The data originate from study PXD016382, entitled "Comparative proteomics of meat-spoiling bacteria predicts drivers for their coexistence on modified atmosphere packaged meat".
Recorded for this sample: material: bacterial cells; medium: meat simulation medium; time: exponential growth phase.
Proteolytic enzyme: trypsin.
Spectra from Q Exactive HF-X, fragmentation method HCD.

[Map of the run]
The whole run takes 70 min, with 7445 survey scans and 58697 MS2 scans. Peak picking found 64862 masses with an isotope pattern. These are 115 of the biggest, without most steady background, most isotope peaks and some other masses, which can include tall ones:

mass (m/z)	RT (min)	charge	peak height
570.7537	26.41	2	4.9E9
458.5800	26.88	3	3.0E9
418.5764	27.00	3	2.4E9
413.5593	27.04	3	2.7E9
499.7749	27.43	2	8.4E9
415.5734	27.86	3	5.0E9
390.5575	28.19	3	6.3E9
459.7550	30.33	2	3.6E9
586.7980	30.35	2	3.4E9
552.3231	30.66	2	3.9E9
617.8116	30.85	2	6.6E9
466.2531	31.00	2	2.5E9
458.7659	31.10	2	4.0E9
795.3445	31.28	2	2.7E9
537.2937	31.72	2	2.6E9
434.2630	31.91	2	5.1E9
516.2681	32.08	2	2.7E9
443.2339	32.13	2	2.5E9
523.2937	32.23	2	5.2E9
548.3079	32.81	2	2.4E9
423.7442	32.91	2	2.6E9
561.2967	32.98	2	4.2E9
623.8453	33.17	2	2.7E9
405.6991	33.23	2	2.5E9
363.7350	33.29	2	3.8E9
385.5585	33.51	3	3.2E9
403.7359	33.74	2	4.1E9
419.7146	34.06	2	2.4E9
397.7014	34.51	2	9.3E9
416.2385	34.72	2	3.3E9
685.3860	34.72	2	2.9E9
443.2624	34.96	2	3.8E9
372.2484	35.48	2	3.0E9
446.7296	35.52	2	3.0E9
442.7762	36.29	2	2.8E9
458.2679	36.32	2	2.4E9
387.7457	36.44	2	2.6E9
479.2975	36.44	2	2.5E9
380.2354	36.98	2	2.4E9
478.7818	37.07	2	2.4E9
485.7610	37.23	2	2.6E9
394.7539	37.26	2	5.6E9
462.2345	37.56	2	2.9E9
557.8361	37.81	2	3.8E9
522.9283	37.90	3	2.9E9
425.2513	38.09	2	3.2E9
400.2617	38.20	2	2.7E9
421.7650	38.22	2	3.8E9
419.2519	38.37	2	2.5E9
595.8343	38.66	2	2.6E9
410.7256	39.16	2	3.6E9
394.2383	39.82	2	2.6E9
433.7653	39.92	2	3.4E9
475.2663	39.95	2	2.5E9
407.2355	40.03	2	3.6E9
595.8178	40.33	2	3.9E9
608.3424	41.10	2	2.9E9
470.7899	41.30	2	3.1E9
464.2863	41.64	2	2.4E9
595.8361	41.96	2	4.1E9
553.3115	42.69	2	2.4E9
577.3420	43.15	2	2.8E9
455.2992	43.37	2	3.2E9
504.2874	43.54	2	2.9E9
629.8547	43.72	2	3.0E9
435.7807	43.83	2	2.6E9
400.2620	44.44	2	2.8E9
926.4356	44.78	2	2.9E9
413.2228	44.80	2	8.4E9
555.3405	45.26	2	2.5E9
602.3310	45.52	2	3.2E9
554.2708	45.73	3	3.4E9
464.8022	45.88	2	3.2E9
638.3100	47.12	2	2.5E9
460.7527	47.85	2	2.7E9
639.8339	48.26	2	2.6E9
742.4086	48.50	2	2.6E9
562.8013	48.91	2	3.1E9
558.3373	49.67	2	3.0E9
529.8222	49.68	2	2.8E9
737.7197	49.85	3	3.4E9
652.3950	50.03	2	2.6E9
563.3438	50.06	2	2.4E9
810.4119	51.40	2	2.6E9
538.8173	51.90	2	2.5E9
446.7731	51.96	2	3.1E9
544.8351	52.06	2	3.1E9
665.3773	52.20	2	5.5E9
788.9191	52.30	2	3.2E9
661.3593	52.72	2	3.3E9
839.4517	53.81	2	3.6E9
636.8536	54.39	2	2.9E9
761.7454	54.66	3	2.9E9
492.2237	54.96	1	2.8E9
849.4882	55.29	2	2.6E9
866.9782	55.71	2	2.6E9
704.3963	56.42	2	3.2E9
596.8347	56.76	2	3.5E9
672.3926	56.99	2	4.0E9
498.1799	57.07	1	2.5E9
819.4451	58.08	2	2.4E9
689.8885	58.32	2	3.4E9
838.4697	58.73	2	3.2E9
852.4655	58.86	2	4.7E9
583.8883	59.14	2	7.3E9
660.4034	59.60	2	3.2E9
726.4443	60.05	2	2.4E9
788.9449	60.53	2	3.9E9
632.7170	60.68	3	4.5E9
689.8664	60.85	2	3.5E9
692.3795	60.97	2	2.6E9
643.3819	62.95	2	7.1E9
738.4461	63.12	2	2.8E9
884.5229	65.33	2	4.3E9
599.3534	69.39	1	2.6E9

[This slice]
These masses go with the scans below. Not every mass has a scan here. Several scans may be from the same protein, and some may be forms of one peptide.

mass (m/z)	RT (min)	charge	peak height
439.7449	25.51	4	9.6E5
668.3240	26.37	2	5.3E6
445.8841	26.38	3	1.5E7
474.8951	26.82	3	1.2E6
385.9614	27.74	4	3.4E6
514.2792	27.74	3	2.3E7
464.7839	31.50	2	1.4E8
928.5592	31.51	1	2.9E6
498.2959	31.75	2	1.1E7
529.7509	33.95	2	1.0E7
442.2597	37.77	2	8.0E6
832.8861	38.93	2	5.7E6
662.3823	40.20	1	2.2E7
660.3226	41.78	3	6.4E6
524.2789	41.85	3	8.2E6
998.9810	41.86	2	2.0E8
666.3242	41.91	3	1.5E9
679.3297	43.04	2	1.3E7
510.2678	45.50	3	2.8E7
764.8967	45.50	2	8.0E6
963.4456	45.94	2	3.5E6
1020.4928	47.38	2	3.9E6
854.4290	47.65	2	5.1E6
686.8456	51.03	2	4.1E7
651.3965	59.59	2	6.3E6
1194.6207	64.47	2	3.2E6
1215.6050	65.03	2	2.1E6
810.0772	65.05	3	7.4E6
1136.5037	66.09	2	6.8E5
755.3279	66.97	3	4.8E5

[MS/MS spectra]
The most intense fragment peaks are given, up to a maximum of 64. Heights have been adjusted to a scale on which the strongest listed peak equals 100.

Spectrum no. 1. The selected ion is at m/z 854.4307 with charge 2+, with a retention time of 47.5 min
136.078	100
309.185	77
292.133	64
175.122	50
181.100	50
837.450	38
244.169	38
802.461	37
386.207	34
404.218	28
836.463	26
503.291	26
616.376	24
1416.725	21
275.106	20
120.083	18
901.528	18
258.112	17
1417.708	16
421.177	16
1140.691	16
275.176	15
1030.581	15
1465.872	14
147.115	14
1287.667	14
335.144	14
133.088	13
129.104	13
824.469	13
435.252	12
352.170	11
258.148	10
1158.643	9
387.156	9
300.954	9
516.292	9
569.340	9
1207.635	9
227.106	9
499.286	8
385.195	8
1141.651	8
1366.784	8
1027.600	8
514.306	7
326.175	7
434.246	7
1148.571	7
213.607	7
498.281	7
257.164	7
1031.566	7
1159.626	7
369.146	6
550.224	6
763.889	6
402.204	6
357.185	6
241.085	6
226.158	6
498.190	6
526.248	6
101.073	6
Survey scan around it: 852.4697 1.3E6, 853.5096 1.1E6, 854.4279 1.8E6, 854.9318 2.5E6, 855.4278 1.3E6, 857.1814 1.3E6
Match: YQEEQEVWLVEQK, probability 0.99
Source protein: Uncharacterized protein (BTBSAS_70009, A0A1D2K0U4)
Ion assignments: Imm-Q = 101.073 | y1-H2O = 129.104 | Imm-Y = 136.078 | y1 = 147.115 | y2-H2O = 257.164 | int QE = 258.112 | y2-NH3 = 258.148 | b2-NH3 = 275.106 | y2 = 275.176 | b2 = 292.133 | int QEV = 357.185 | int QEE-H2O = 369.146 | y3-H2O = 386.207 | int QEE = 387.156 | y3 = 404.218 | b3 = 421.177 | y4 = 503.291 | b4 = 550.224 | y5 = 616.376 | y12-H2O 2+ = 763.889 | y6 = 802.461 | y7 = 901.528 | y8 = 1030.581 | y9 = 1158.643 | y10 = 1287.667 | y11 = 1416.725
Looks chimeric with: RVLNSTTALALPEVPK/2 at m/z 855.01, with y2 = 244.169 | y5 = 569.340 | b10 = 1027.600 | b11 = 1140.691 | b13 = 1366.784

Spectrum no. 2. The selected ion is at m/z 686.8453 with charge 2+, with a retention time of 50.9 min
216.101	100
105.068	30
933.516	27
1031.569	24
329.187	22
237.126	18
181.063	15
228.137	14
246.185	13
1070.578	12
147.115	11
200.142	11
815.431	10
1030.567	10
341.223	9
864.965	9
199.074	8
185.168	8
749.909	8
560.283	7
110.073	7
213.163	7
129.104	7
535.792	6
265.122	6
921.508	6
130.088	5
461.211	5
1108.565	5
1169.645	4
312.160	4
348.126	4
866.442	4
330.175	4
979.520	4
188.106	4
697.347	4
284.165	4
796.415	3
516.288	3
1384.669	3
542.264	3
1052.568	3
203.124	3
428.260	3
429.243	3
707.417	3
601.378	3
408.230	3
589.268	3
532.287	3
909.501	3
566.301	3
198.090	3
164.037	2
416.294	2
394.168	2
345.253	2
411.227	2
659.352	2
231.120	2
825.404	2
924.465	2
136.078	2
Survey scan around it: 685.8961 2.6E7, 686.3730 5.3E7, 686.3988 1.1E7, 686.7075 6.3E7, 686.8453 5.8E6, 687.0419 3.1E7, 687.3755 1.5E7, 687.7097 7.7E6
Match: TYELEDTIGGFK, probability 0.90
Source protein: 16S rRNA (Guanine(966)-N(2))-methyltransferase RsmD (rsmD, A0A1D2KPV4)
Ion assignments: y1-H2O = 129.104 | y1-NH3 = 130.088 | Imm-Y = 136.078 | y1 = 147.115 | a2 = 237.126 | b2 = 265.122 | b3 = 394.168 | y4 = 408.230 | y8 = 866.442 | y9 = 979.520 | y10 = 1108.565
Looks chimeric with: SQIVMSELVHPEYQAVVK/3 at m/z 686.37, with b2 = 216.101 | y2 = 246.185 | b3 = 329.187 | y3 = 345.253 | y4 = 416.294 | b4 = 428.260 | y6 = 707.417 | y8 = 933.516 | y9 = 1070.578 | y10 = 1169.645

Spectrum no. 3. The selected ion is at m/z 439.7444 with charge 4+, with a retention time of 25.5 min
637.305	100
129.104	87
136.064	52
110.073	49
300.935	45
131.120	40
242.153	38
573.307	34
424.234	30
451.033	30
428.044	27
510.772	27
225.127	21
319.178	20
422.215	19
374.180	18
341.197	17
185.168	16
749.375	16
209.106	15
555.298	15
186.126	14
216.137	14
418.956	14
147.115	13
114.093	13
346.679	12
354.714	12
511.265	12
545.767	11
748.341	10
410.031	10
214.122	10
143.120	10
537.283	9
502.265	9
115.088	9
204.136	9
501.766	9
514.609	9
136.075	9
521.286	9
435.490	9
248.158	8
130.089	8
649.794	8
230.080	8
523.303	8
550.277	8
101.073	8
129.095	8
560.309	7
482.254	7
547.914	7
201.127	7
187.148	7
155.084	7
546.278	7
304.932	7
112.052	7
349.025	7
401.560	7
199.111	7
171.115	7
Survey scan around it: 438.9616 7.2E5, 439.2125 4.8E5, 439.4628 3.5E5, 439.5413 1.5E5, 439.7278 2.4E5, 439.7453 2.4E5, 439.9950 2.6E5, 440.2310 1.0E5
Match: SKAHVNVGTIGHVDHGK, probability 0.99
Source protein: Elongation factor Tu (tuf, A0A1D2KGU1)
Ion assignments: Imm-H = 110.073 | y1-H2O = 129.104 | y1-NH3 = 130.089 | y1 = 147.115 | y2-H2O = 186.126 | b2-NH3 = 199.111 | y2 = 204.136 | b2 = 216.137 | b6 2+ = 319.178 | y3 = 341.197 | y6 2+ = 346.679 | b4 = 424.234 | prec-NH3 4+ = 435.490 | y9 2+ = 482.254 | y10-H2O 2+ = 501.766 | y10-NH3 2+ = 502.265 | y10 2+ = 510.772 | b5 = 523.303 | b16 3+ = 537.283 | y5 = 555.298 | y11 2+ = 560.309 | y7 = 749.375

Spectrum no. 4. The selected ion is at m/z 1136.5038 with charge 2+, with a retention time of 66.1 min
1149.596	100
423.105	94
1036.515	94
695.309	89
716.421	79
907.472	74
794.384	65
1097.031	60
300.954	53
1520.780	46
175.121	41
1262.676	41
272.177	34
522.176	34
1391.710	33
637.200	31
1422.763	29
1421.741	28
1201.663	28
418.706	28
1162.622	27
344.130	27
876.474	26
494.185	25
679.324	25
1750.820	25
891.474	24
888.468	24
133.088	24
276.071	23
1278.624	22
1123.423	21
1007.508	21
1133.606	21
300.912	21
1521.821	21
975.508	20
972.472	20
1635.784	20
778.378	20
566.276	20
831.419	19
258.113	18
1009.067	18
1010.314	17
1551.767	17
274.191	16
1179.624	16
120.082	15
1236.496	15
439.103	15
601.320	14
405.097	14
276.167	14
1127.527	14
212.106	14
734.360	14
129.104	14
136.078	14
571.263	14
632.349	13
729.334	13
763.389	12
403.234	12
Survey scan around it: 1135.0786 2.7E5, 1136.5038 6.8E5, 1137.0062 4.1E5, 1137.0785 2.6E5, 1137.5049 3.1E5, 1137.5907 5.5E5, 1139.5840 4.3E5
Match: C(cam)DM(ox)VDDEELLELVEM(diox)EVR, probability 0.90
Source protein: Elongation factor Tu (tuf, A0A1D2KGU1)
Ion assignments: y1 = 175.121 | y2 = 274.191 | b2 = 276.071 | y3 = 403.234 | b3-H2O = 405.097 | b3 = 423.105 | b4 = 522.176 | y4 = 566.276 | b5 = 637.200 | y5 = 695.309 | y6 = 794.384 | y7 = 907.472 | b8 = 1010.314 | y8 = 1036.515 | b9 = 1123.423 | y9 = 1149.596 | b10 = 1236.496 | y10 = 1262.676 | y11 = 1391.710 | y12 = 1520.780 | y13 = 1635.784 | y14 = 1750.820

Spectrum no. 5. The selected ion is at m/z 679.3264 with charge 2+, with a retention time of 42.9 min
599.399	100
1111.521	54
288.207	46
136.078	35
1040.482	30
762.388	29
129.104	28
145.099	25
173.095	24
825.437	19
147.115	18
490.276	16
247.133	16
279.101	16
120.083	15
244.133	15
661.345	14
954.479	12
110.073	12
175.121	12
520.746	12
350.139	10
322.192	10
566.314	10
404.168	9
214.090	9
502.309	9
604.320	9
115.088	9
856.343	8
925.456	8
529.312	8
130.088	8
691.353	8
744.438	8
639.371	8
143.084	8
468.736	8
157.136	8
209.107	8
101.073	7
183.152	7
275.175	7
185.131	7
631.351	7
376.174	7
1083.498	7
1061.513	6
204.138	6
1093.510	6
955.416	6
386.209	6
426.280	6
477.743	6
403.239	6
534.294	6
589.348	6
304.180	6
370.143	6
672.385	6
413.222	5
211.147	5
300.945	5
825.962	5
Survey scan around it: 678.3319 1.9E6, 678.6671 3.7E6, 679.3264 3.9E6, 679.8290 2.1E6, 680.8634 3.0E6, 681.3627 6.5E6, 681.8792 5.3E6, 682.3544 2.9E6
Match: KGFAEASAYDAID, probability 0.99
Source protein: Elongation factor Tu (tuf, A0A1D2KGU1)
Ion assignments: Imm-F = 120.083 | Imm-Y = 136.078 | y2 = 247.133 | int AYD = 350.139 | b10 2+ = 520.746 | b6 = 604.320 | b7 = 691.353 | b8 = 762.388 | b9 = 925.456 | b10 = 1040.482 | b11-H2O = 1093.510 | b11 = 1111.521

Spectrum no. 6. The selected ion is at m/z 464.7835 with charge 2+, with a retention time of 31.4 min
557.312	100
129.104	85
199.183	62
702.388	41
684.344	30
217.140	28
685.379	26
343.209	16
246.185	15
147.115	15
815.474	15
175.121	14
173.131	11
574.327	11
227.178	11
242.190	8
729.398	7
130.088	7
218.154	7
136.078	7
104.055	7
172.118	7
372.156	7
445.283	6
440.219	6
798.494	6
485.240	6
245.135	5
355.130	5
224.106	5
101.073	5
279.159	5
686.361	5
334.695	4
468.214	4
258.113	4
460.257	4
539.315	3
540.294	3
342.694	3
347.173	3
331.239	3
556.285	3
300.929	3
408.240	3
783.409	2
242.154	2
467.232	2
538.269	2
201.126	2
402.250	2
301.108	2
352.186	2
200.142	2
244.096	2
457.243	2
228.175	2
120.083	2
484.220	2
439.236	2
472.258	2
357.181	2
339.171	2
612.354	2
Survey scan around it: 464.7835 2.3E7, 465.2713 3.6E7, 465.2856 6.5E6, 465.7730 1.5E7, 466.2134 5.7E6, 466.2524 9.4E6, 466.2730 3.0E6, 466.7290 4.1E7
Match: IIQENIAK, probability 0.99
Source protein: 16S rRNA (Guanine(966)-N(2))-methyltransferase RsmD (rsmD, A0A1D2KPV4)
Ion assignments: Imm-Q = 101.073 | y1-H2O = 129.104 | y1-NH3 = 130.088 | y1 = 147.115 | a2 = 199.183 | y2-H2O = 200.142 | y2-NH3 = 201.126 | y2 = 218.154 | b2 = 227.178 | y3 = 331.239 | int ENI-H2O = 339.171 | y6-H2O 2+ = 342.694 | int ENI = 357.181 | int QEN = 372.156 | y7 2+ = 408.240 | y4 = 445.283 | int IQEN = 485.240 | y5 = 574.327 | y6 = 702.388 | y7 = 815.474

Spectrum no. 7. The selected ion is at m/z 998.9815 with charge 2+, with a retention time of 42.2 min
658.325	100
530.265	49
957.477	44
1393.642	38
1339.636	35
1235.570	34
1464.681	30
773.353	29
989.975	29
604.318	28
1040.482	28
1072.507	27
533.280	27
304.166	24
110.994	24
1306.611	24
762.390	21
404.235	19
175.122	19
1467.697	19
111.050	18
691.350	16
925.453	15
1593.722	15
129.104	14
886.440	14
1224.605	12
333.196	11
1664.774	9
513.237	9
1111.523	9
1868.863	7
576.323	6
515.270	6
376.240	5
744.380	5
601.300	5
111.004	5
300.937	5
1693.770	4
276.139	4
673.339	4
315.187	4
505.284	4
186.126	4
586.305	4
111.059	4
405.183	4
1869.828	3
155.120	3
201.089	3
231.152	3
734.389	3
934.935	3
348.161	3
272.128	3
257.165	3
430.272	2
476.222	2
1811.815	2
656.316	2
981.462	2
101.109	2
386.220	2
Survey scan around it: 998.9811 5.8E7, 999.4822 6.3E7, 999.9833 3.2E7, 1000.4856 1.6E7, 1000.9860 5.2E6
Against scan 5, the neutral mass is about 639.31 Da heavier. Shared peaks include that scan's b6, b7, b8, b9, b10 and b11. Moved by the same mass: that scan's y2 to 886.440 (y8 here).
Match: KGFAEASAYDAIDGAPEER, probability 0.99
Source protein: Elongation factor Tu (tuf, A0A1D2KGU1)
Ion assignments: a1 = 101.109 | y1 = 175.122 | b2 = 186.126 | int AE = 201.089 | int AEA = 272.128 | int GFA = 276.139 | y2 = 304.166 | b3-H2O = 315.187 | b3 = 333.196 | int FAE = 348.161 | a4 = 376.240 | b4-H2O = 386.220 | b4 = 404.235 | int GFAE = 405.183 | a5 = 505.284 | y4-NH3 = 513.237 | b5-H2O = 515.270 | y4 = 530.265 | b5 = 533.280 | a6 = 576.323 | b6-H2O = 586.305 | y5 = 601.300 | b6 = 604.318 | y6 = 658.325 | b7-H2O = 673.339 | b7 = 691.350 | a8 = 734.389 | b8-H2O = 744.380 | b8 = 762.390 | y7 = 773.353 | y8 = 886.440 | b9 = 925.453 | y18 2+ = 934.935 | y9 = 957.477 | prec-H2O 2+ = 989.975 | b10 = 1040.482 | y10 = 1072.507 | b11 = 1111.523 | b12 = 1224.605 | y11 = 1235.570 | y12 = 1306.611 | b13 = 1339.636 | y13 = 1393.642 | y14 = 1464.681 | b15 = 1467.697 | y15 = 1593.722 | y16 = 1664.774 | y18 = 1868.863

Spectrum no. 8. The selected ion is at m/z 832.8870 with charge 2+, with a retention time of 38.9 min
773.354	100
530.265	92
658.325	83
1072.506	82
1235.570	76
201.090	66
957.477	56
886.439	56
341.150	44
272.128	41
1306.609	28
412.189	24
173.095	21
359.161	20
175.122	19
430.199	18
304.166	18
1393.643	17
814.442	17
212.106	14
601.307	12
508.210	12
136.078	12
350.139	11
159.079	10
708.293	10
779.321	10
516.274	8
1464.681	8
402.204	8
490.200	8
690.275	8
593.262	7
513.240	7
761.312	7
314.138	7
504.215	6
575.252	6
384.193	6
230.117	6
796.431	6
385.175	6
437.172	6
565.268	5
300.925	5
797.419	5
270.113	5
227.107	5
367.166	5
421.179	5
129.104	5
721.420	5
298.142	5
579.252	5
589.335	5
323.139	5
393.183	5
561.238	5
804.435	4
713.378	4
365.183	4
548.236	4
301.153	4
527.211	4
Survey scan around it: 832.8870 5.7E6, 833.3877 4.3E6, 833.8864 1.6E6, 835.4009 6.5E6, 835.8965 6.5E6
Compared with scan 7, the neutral mass is about 332.19 Da lighter. The peaks in common include scan 7's y7, y8, y9, y10, y11, y12, y13 and y14. Moved by the same mass: scan 7's b5 to 201.090 (b2 here), b6 to 272.128 (b3 here), b7 to 359.161 (b4 here), b8 to 430.199 (b5 here), b9 to 593.262 (b6 here).
Match: AEASAYDAIDGAPEER, probability 0.99
Source protein: Elongation factor Tu (tuf, A0A1D2KGU1)
Ion assignments: Imm-Y = 136.078 | int AS = 159.079 | a2 = 173.095 | y1 = 175.122 | b2 = 201.090 | int ASA-H2O = 212.106 | int PE = 227.107 | int ASA = 230.117 | b3 = 272.128 | int APE = 298.142 | y2 = 304.166 | b4-H2O = 341.150 | int AYD = 350.139 | b4 = 359.161 | int ASAY = 393.183 | a5 = 402.204 | b5-H2O = 412.189 | int AYDA = 421.179 | b5 = 430.199 | int SAYD = 437.172 | y4-NH3 = 513.240 | y4 = 530.265 | a6 = 565.268 | b6-H2O = 575.252 | b6 = 593.262 | y5 = 601.307 | y6 = 658.325 | b7 = 708.293 | y7 = 773.354 | y8 = 886.439 | y9 = 957.477 | y10 = 1072.506 | y11 = 1235.570 | y12 = 1306.609 | y13 = 1393.643 | y14 = 1464.681

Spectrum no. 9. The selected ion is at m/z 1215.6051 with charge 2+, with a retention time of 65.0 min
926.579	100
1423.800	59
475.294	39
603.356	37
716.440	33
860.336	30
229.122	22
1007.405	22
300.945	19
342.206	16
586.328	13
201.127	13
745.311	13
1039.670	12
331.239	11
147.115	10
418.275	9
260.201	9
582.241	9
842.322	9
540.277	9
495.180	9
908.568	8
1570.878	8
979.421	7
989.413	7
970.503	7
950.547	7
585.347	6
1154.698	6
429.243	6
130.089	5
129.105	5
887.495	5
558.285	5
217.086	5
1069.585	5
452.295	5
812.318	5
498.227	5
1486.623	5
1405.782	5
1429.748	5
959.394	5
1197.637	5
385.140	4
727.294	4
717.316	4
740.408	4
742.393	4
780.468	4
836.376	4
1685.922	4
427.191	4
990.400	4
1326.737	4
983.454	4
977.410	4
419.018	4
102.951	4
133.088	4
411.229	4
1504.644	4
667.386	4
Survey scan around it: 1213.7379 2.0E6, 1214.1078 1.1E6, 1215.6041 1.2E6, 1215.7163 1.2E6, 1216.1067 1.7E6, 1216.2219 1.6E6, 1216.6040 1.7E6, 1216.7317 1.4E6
Match: DLLSEYDFPGDDIPIIQGSALK + an aluminium ion in place of three protons (+23.958 Da) (site open), probability 0.90
Source protein: Elongation factor Tu (tuf, A0A1D2KGU1)
Ion assignments: y1-H2O = 129.105 | y1-NH3 = 130.089 | y1 = 147.115 | a2 = 201.127 | b2 = 229.122 | y2 = 260.201 | y3 = 331.239 | b3 = 342.206 | int PGDD = 385.140 | b4-H2O = 411.229 | y4 = 418.275 | b4 = 429.243 | int PIIQ = 452.295 | y5 = 475.294 | int PGDDI = 498.227 | b5 = 582.241 | y6-H2O = 585.347 | y6-NH3 = 586.328 | y6 = 603.356 | y7 = 716.440 | a6 = 717.316 | b6-H2O = 727.294 | b6 = 745.311 | b7-H2O = 842.322 | b7 = 860.336 | y9-H2O = 908.568 | y9 = 926.579 | b8 = 1007.405 | y10 = 1039.670 | y11 = 1154.698 | y13 = 1326.737 | y14-H2O = 1405.782 | y14 = 1423.800 | b13-H2O = 1486.623 | b13 = 1504.644 | y15 = 1570.878

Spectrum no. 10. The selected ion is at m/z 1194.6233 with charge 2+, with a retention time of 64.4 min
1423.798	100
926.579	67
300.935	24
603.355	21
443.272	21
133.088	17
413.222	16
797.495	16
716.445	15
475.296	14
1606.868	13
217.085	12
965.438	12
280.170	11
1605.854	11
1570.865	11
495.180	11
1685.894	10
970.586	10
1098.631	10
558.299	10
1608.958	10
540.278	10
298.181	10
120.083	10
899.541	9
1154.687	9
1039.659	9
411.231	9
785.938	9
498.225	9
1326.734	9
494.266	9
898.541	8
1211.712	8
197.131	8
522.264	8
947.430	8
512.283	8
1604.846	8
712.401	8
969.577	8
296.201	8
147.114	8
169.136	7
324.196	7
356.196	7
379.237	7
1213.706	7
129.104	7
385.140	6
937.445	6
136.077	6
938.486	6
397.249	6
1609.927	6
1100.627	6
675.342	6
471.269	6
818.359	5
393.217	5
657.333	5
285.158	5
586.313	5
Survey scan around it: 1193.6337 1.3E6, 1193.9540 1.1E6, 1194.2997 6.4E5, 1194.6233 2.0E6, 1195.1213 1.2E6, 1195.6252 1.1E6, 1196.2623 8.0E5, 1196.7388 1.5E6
Against scan 9, this peptide measures about 41.96 Da lighter. Shared peaks include scan 9's y6, y7, y9, y10, y11, y13, y14 and y15. Moved by the same mass: that scan's b5 to 540.278, b7 to 818.359, b8 to 965.438.
Match: D(-h2o)LLSEYDFPGDDIPIIQGSALK, probability 0.80; or DLLS(-h2o)EYDFPGDDIPIIQGSALK, probability 0.05
Positional isomers that this scan does not fully resolve.
Source protein: Elongation factor Tu (tuf, A0A1D2KGU1)
Ion assignments, assuming the first: Imm-F = 120.083 | y1-H2O = 129.104 | Imm-Y = 136.077 | y1 = 147.114 | int SE = 217.085 | a3 = 296.201 | b3 = 324.196 | int PGDD = 385.140 | b4-H2O = 393.217 | b4 = 411.231 | y5 = 475.296 | int SEYD = 495.180 | int PGDDI = 498.225 | b5-H2O = 522.264 | b5 = 540.278 | y6 = 603.355 | y14 2+ = 712.401 | y7 = 716.445 | y15 2+ = 785.938 | b7 = 818.359 | y9 = 926.579 | a8 = 937.445 | b8-H2O = 947.430 | b8 = 965.438 | y10 = 1039.659 | y11 = 1154.687 | y13 = 1326.734 | y14 = 1423.798 | y15 = 1570.865 | y16 = 1685.894

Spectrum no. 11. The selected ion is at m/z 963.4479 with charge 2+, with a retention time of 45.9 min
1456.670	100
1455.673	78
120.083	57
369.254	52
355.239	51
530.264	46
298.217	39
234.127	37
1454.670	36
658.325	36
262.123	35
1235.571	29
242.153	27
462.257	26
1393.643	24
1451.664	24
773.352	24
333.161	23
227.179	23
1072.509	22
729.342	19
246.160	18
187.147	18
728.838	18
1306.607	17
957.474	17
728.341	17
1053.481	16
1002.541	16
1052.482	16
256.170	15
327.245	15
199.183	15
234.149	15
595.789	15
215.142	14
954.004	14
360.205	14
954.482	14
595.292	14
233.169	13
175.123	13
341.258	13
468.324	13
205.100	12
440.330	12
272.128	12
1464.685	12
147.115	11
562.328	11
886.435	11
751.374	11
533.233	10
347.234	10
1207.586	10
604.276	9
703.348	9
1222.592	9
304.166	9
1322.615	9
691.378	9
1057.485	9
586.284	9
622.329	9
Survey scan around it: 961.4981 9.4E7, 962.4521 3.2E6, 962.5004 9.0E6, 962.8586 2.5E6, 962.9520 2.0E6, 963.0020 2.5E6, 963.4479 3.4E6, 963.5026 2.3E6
Against scan 7, the neutral mass is about 71.07 Da lighter. Recurring here: that scan's y7, y8, y9, y10, y11, y12, y13 and y14. Shifted by that mass: that scan's b3 to 262.123 (b2 here), b4 to 333.161 (b3 here).
Match: (cam)-GFAEASAYDAIDGAPEER, probability 0.70
Source protein: Elongation factor Tu (tuf, A0A1D2KGU1), if the peptide is right
Ion assignments: Imm-F = 120.083 | y1 = 175.123 | a2 = 234.127 | b2 = 262.123 | int AEA = 272.128 | y2 = 304.166 | b3 = 333.161 | y4 = 530.264 | y6 = 658.325 | y7 = 773.352 | y8 = 886.435 | y9 = 957.474 | y10 = 1072.509 | y11 = 1235.571 | y12 = 1306.607 | y13 = 1393.643 | y14 = 1464.685

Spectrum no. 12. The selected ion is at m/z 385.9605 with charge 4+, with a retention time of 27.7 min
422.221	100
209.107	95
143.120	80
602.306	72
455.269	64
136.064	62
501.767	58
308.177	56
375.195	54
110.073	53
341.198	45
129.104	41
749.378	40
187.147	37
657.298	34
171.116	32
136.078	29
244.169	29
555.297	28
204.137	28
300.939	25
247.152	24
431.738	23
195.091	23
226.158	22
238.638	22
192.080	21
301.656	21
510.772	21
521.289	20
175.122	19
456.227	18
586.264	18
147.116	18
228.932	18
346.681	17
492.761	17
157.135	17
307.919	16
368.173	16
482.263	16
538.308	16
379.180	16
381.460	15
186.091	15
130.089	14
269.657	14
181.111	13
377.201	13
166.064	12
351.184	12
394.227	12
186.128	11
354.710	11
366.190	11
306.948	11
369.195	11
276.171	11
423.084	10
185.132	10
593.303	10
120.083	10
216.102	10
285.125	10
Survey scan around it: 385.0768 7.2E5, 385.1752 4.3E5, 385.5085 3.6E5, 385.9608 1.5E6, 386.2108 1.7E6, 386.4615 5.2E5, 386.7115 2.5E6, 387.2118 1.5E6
Relative to scan 3, the neutral mass is about 215.14 Da lighter. The peaks in common include that scan's y1, y2, y3, y5, y6 2+, y7, y9 2+ and y10 2+. Moved by the same mass: that scan's b5 to 308.177 (b3 here).
Match: AHVNVGTIGHVDHGK, probability 0.99
Source protein: Elongation factor Tu (tuf, A0A1D2KGU1)
Ion assignments: Imm-H = 110.073 | y1-H2O = 129.104 | y1-NH3 = 130.089 | int IG-CO = 143.120 | y1 = 147.116 | int IG = 171.116 | a2 = 181.111 | y2-H2O = 186.128 | int GH = 195.091 | y2 = 204.137 | b2 = 209.107 | b3 = 308.177 | y3 = 341.198 | y6 2+ = 346.681 | int HVN = 351.184 | y7-H2O 2+ = 366.190 | y7 2+ = 375.195 | prec-H2O 4+ = 381.460 | a4 = 394.227 | b4 = 422.221 | y8 2+ = 431.738 | y4 = 456.227 | y9 2+ = 482.263 | y10-H2O 2+ = 501.767 | y10 2+ = 510.772 | b5 = 521.289 | y5 = 555.297 | y7 = 749.378

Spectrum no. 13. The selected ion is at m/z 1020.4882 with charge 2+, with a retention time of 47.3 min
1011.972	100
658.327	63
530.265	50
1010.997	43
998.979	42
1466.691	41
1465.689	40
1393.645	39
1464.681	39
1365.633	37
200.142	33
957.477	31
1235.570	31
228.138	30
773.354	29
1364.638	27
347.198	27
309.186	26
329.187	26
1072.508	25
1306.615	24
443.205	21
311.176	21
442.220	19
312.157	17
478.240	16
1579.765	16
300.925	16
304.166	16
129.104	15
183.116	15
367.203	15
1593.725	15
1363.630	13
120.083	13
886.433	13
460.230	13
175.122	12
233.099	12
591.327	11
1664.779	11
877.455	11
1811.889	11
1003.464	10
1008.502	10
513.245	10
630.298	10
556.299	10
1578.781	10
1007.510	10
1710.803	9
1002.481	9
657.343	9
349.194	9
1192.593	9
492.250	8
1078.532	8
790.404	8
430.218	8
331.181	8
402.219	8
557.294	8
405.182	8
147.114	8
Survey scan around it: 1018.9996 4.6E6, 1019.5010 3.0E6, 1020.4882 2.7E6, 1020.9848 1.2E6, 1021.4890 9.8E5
Compared with scan 7, the neutral mass is about 43.01 Da heavier. The peaks in common include that scan's y9, y10, y11, y12, y13, y14, y15 and y16.
Match: (carb)-KGFAEASAYDAIDGAPEER, probability 0.50
Source protein: Elongation factor Tu (tuf, A0A1D2KGU1), if the peptide is right
Ion assignments: Imm-F = 120.083 | y1 = 175.122 | y2 = 304.166 | int GFAE = 405.182 | b4-NH3 = 430.218 | y4 = 530.265 | b6-NH3 = 630.298 | y6 = 658.327 | y7 = 773.354 | y8 = 886.433 | y9 = 957.477 | prec-NH3 2+ = 1011.972 | y10 = 1072.508 | y11 = 1235.570 | y12 = 1306.615 | b13-H2O = 1364.638 | b13-H2O M+1 = 1365.633 | y13 = 1393.645 | y14 = 1464.681 | y14 M+1 = 1465.689 | y14 M+2 = 1466.691 | y15 = 1593.725 | y16 = 1664.779

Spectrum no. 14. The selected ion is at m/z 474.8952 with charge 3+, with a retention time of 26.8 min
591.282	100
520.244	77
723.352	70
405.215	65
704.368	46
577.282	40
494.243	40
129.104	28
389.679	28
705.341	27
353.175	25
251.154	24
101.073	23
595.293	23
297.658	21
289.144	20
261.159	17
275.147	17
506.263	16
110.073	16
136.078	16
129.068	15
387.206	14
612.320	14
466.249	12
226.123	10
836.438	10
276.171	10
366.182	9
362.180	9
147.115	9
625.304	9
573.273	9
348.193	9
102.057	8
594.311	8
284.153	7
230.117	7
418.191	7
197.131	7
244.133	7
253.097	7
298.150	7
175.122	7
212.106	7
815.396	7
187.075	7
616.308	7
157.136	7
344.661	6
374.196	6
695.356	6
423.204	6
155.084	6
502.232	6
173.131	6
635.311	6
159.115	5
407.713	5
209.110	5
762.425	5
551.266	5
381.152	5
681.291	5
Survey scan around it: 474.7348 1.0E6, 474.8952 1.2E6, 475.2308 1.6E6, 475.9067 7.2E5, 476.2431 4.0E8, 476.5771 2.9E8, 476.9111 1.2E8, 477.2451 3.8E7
Match: STAHVEYETETR, probability 0.99
Source protein: Elongation factor Tu (tuf, A0A1D2KGU1)
Ion assignments: Imm-E = 102.057 | Imm-H = 110.073 | Imm-Y = 136.078 | y1 = 175.122 | y2 = 276.171 | y3-H2O = 387.206 | y3 = 405.215 | y4 = 506.263 | y9-H2O 2+ = 573.273 | b6 = 625.304 | y5 = 635.311

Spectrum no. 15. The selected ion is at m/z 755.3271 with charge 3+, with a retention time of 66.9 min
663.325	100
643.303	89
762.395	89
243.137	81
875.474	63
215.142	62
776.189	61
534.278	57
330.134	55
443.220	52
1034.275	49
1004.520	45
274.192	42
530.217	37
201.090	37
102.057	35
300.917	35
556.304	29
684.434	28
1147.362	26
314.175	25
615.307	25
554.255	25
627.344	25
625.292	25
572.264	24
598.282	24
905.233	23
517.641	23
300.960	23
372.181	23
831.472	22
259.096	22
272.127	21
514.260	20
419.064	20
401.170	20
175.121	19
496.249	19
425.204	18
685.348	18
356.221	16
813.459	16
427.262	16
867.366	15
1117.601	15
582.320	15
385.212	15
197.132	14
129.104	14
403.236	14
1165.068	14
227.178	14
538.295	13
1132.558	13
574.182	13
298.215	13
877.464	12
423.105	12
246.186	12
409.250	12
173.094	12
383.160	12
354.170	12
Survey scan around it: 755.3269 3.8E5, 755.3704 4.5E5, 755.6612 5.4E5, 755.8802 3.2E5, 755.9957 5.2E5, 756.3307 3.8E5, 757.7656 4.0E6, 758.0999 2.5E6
Against scan 4, the neutral mass is about 8.03 Da lighter. Shared peaks include that scan's b3, y1, y2 and y3.
Match: C(cam)DM(ox)VDDEELLELVEMEVR and an aluminium ion in place of three protons (+23.958 Da), position not fixed by the fragments, probability 0.90
Source protein: Elongation factor Tu (tuf, A0A1D2KGU1)
Ion assignments: Imm-E = 102.057 | y1 = 175.121 | y2 = 274.192 | int EEL-H2O = 354.170 | int ELL = 356.221 | int EEL = 372.181 | y3 = 403.236 | b3 = 423.105 | y4 = 534.278 | y5 = 663.325 | y6 = 762.395 | b6 = 776.189 | y7 = 875.474 | b7 = 905.233 | y8 = 1004.520 | b8 = 1034.275 | y9 = 1117.601 | b9 = 1147.362

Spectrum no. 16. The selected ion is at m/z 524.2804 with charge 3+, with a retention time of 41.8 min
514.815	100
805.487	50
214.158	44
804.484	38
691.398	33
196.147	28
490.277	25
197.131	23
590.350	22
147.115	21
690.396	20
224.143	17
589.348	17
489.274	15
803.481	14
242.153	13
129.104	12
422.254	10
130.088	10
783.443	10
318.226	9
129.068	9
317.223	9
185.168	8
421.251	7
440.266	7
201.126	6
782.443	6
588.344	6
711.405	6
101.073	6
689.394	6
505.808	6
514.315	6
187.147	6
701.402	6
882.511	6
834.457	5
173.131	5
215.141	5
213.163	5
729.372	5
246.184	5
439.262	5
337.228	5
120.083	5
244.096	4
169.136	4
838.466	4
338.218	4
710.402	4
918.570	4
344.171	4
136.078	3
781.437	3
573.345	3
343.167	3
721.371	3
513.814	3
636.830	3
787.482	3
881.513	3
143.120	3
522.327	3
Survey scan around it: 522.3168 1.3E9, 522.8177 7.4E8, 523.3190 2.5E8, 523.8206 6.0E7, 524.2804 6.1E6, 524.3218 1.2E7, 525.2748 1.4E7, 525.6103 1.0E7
Match: IGQGYDVHQLVEGR, probability 0.80
Source protein: 2-C-methyl-D-erythritol 2,4-cyclodiphosphate synthase (ispF, A0A1D2JVB8), if the peptide is right
Ion assignments: Imm-Q = 101.073 | Imm-Y = 136.078 | a2 = 143.120 | y5 = 573.345 | y11 2+ = 636.830 | y6 = 701.402 | y13 2+ = 729.372 | y7 = 838.466

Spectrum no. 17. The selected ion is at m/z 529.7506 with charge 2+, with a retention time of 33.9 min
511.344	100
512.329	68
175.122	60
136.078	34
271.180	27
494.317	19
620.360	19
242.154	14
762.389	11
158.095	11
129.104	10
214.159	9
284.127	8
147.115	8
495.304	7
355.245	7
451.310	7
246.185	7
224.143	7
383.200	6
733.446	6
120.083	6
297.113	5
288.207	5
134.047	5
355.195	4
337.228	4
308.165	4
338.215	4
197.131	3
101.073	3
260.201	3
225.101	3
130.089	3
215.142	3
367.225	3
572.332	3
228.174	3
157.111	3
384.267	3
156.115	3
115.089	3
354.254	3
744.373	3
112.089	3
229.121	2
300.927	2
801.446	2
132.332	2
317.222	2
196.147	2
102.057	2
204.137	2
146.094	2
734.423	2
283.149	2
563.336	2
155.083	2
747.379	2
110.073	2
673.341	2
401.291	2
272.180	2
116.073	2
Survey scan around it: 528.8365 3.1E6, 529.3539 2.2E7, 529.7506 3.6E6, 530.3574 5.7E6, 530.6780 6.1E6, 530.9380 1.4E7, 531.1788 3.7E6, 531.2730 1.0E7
Match: unidentified

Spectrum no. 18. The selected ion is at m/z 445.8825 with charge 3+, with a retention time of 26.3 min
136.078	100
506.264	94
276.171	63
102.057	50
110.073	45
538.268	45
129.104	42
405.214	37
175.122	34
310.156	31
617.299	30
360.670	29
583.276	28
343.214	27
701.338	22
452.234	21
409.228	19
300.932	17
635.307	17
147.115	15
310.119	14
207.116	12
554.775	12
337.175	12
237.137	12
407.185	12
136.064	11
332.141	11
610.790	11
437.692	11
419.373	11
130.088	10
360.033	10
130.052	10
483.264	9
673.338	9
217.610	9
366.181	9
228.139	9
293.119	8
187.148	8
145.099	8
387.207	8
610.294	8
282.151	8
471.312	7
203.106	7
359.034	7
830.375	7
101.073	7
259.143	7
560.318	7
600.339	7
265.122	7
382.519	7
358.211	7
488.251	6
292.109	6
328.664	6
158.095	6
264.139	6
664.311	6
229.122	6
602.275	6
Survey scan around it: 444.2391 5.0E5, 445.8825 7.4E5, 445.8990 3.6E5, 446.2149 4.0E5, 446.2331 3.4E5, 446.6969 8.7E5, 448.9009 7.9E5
Compared with scan 14, the neutral mass is about 87.04 Da lighter. Shared peaks include scan 14's y1, y2, y3, y4 and y5. Moved by the same mass: scan 14's b6 to 538.268 (b5 here).
Match: TAHVEYETETR, probability 0.99
Source protein: Elongation factor Tu (tuf, A0A1D2KGU1)
Ion assignments: Imm-E = 102.057 | Imm-H = 110.073 | Imm-Y = 136.078 | a2 = 145.099 | y1-NH3 = 158.095 | y1 = 175.122 | int VE = 229.122 | int HV = 237.137 | y2-NH3 = 259.143 | int EY-CO = 265.122 | y2 = 276.171 | int EY = 293.119 | b3 = 310.156 | int HVE = 366.181 | y3-H2O = 387.207 | y3 = 405.214 | b4 = 409.228 | y4-H2O = 488.251 | y4 = 506.264 | b5 = 538.268 | y5-H2O = 617.299 | y5 = 635.307 | a6 = 673.338 | b6 = 701.338 | b7 = 830.375

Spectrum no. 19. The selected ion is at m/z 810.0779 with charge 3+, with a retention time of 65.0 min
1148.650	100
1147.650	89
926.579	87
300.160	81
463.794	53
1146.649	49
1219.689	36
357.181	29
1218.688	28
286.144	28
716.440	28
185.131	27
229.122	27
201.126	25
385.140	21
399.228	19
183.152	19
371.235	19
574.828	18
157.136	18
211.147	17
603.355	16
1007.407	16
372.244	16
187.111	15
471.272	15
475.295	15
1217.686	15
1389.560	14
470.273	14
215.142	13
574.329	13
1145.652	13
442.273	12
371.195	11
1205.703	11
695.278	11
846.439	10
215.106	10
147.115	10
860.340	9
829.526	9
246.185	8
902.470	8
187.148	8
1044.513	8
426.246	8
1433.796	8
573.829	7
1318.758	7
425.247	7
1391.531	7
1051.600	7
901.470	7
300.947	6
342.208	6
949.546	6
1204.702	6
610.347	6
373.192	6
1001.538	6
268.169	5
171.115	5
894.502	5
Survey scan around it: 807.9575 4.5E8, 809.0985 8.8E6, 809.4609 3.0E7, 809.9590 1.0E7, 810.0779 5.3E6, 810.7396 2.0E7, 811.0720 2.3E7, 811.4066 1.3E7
Match: DLLSEYDFPGDDIPIIQGSALK with a sodium ion in place of a proton (+21.982 Da) (unlocalised), probability 0.40
Source protein: Elongation factor Tu (tuf, A0A1D2KGU1), if the peptide is right
Ion assignments: y1 = 147.115 | a2 = 201.126 | b2 = 229.122 | b3 = 342.208 | y9 2+ = 463.794 | y5 = 475.295 | y6 = 603.355 | y7 = 716.440 | y8 = 829.526 | y9 = 926.579 | b12 = 1389.560

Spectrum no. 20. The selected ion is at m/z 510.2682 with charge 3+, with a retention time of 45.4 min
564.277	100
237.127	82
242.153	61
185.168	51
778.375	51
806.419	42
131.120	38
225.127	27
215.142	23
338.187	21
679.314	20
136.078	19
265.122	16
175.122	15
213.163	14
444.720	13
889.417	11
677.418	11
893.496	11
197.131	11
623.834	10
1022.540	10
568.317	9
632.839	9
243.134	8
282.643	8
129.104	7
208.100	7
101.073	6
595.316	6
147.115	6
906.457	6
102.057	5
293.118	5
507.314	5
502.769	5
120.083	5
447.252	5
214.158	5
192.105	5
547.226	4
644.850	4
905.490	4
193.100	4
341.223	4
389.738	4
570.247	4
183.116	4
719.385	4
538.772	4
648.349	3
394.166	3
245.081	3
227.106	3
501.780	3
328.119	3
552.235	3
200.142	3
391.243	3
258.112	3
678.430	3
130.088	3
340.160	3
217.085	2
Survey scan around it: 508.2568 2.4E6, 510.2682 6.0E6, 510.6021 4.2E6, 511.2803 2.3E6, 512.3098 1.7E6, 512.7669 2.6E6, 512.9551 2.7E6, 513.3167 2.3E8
Compared with scan 2, the neutral mass is about 156.11 Da heavier. Shared peaks include scan 2's b2 and b3. Shifted by that mass: scan 2's y8 to 1022.540 (y9 here).
Match: TYELEDTIGGFKR, probability 0.99
Source protein: 16S rRNA (Guanine(966)-N(2))-methyltransferase RsmD (rsmD, A0A1D2KPV4)
Ion assignments: Imm-E = 102.057 | Imm-F = 120.083 | Imm-Y = 136.078 | y1 = 175.122 | a2 = 237.127 | b2 = 265.122 | y7 2+ = 389.738 | b3 = 394.166 | y8 2+ = 447.252 | y9-H2O 2+ = 502.769 | y4 = 507.314 | y10 2+ = 568.317 | y11-H2O 2+ = 623.834 | y11 2+ = 632.839 | y6 = 677.418 | y8 = 893.496 | y9 = 1022.540

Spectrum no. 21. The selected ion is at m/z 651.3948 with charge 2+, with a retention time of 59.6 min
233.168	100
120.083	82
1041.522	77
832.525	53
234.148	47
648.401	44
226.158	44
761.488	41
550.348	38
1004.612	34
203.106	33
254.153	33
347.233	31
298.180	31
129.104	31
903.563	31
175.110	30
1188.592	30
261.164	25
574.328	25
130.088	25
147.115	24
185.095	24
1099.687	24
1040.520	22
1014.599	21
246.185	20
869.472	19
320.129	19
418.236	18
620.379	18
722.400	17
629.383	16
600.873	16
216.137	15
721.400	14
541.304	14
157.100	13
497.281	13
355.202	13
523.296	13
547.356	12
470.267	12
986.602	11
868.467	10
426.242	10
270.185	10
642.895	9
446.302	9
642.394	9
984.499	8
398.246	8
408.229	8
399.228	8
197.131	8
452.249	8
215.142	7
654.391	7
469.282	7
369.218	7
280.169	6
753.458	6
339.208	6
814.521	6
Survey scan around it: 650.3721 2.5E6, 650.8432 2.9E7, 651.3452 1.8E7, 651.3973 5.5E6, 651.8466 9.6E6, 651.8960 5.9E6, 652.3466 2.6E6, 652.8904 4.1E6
Match: no confident match

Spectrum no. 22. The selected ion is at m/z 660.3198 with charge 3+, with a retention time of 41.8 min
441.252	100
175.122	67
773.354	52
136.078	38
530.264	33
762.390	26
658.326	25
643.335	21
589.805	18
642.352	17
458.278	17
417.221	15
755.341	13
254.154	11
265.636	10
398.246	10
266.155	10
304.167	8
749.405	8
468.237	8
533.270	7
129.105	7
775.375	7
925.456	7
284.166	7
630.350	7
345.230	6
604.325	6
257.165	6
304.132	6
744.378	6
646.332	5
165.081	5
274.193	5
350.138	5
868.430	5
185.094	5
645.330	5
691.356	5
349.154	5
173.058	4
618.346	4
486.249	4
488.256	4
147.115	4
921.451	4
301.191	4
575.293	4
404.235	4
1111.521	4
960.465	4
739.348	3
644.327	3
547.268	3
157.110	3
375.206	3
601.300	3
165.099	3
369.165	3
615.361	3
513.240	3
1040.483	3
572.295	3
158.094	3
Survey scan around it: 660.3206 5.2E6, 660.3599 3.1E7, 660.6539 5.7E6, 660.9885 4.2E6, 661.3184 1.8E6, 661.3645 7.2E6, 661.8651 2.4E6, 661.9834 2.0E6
Relative to scan 7, the neutral mass is about 18.01 Da lighter. The peaks in common include that scan's b9, b10, b11, y1, y2, y4, y5 and y6. Moved by the same mass: that scan's y7 to 755.341, y8 to 868.430.
Match: KGFAEASAYDAID(-h2o)GAPEER, probability 0.70
Source protein: Elongation factor Tu (tuf, A0A1D2KGU1), if the peptide is right
Ion assignments: Imm-Y = 136.078 | y1-H2O = 157.110 | y1-NH3 = 158.094 | y1 = 175.122 | y4 2+ = 265.636 | y2 = 304.167 | int AYD = 350.138 | b4 = 404.235 | y4-NH3 = 513.240 | y4 = 530.264 | y5 = 601.300 | y6 = 658.326 | b7 = 691.356 | b8-H2O = 744.378 | y7 = 755.341 | b8 = 762.390 | y8 = 868.430 | y9-H2O = 921.451 | b9 = 925.456 | b10 = 1040.483 | b11 = 1111.521

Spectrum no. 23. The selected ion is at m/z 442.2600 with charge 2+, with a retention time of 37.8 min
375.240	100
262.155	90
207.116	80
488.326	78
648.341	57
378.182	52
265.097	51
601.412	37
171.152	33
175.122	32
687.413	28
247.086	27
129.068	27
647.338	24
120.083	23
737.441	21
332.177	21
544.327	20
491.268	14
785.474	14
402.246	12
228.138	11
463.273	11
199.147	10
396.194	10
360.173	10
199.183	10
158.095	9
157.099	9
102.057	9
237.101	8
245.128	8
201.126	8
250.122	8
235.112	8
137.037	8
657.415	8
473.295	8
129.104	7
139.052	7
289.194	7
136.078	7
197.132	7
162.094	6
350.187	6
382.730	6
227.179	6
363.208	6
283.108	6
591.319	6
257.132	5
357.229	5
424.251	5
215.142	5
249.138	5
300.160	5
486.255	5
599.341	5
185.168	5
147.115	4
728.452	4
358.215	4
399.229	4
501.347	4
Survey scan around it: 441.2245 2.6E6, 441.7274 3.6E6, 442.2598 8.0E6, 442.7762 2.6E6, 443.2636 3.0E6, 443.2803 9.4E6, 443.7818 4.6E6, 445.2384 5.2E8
Match: EH(ox)ILLSR, probability 0.75
Source protein: Elongation factor Tu (tuf, A0A1D2KGU1), if the peptide is right
Ion assignments: a1 = 102.057 | y1-NH3 = 158.095 | y1 = 175.122 | int IL-CO = 199.183 | int LS = 201.126 | int IL = 227.179 | y2-NH3 = 245.128 | y2 = 262.155 | b2-H2O = 265.097 | b2 = 283.108 | y3-H2O = 357.229 | y3-NH3 = 358.215 | y3 = 375.240 | b3-H2O = 378.182 | b3 = 396.194 | y4 = 488.326 | b4-H2O = 491.268 | y5 = 601.412 | y6-NH3 = 737.441

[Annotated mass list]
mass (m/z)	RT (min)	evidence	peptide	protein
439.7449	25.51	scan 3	SKAHVNVGTIGHVDHGK	tuf
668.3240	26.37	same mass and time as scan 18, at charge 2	TAHVEYETETR	tuf
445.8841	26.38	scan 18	TAHVEYETETR	tuf
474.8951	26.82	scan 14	STAHVEYETETR	tuf
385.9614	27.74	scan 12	AHVNVGTIGHVDHGK	tuf
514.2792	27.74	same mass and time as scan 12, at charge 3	AHVNVGTIGHVDHGK	tuf
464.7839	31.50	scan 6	IIQENIAK	rsmD
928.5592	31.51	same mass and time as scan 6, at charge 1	IIQENIAK	rsmD
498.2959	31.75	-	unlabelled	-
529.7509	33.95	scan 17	unlabelled	-
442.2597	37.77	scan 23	EH(ox)ILLSR (uncertain)	tuf, if the peptide is right
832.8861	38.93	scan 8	AEASAYDAIDGAPEER	tuf
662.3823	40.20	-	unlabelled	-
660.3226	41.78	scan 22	KGFAEASAYDAID(-h2o)GAPEER (uncertain)	tuf, if the peptide is right
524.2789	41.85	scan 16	IGQGYDVHQLVEGR (uncertain)	ispF, if the peptide is right
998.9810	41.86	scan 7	KGFAEASAYDAIDGAPEER	tuf
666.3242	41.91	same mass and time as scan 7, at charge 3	KGFAEASAYDAIDGAPEER	tuf
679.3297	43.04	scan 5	KGFAEASAYDAID	tuf
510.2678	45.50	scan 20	TYELEDTIGGFKR	rsmD
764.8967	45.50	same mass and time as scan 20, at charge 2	TYELEDTIGGFKR	rsmD
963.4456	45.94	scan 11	(cam)-GFAEASAYDAIDGAPEER (uncertain)	tuf, if the peptide is right
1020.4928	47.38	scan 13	(carb)-KGFAEASAYDAIDGAPEER (uncertain)	tuf, if the peptide is right
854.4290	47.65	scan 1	YQEEQEVWLVEQK	Uncharacterized protein (A0A1D2K0U4)
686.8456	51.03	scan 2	TYELEDTIGGFK	rsmD
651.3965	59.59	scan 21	unlabelled	-
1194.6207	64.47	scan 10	D(-h2o)LLSEYDFPGDDIPIIQGSALK (site uncertain)	tuf
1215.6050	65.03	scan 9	DLLSEYDFPGDDIPIIQGSALK with an aluminium ion in place of three protons (+23.958 Da) (unlocalised)	tuf
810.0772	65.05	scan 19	DLLSEYDFPGDDIPIIQGSALK + a sodium ion in place of a proton (+21.982 Da) (site open) (only a guess)	tuf, if the peptide is right
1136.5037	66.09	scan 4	C(cam)DM(ox)VDDEELLELVEM(diox)EVR	tuf
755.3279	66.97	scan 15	C(cam)DM(ox)VDDEELLELVEMEVR, carrying an aluminium ion in place of three protons (+23.958 Da) at an undetermined site	tuf

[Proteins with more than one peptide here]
- Scans 2, 6 and 20: 3 peptides of 16S rRNA (Guanine(966)-N(2))-methyltransferase RsmD (rsmD, A0A1D2KPV4). These scans cover residues 79-86 and 154-166 of its 184 residues.
- Scans 3, 4, 5, 7, 8, 9, 10, 12, 14, 15 and 18: 9 peptides of Elongation factor Tu (tuf, A0A1D2KGU1). These scans cover residues 9-25, 39-57, 64-75 and 138-177 of its 394 residues. Scans 11, 13, 19, 22 and 23 may belong here too.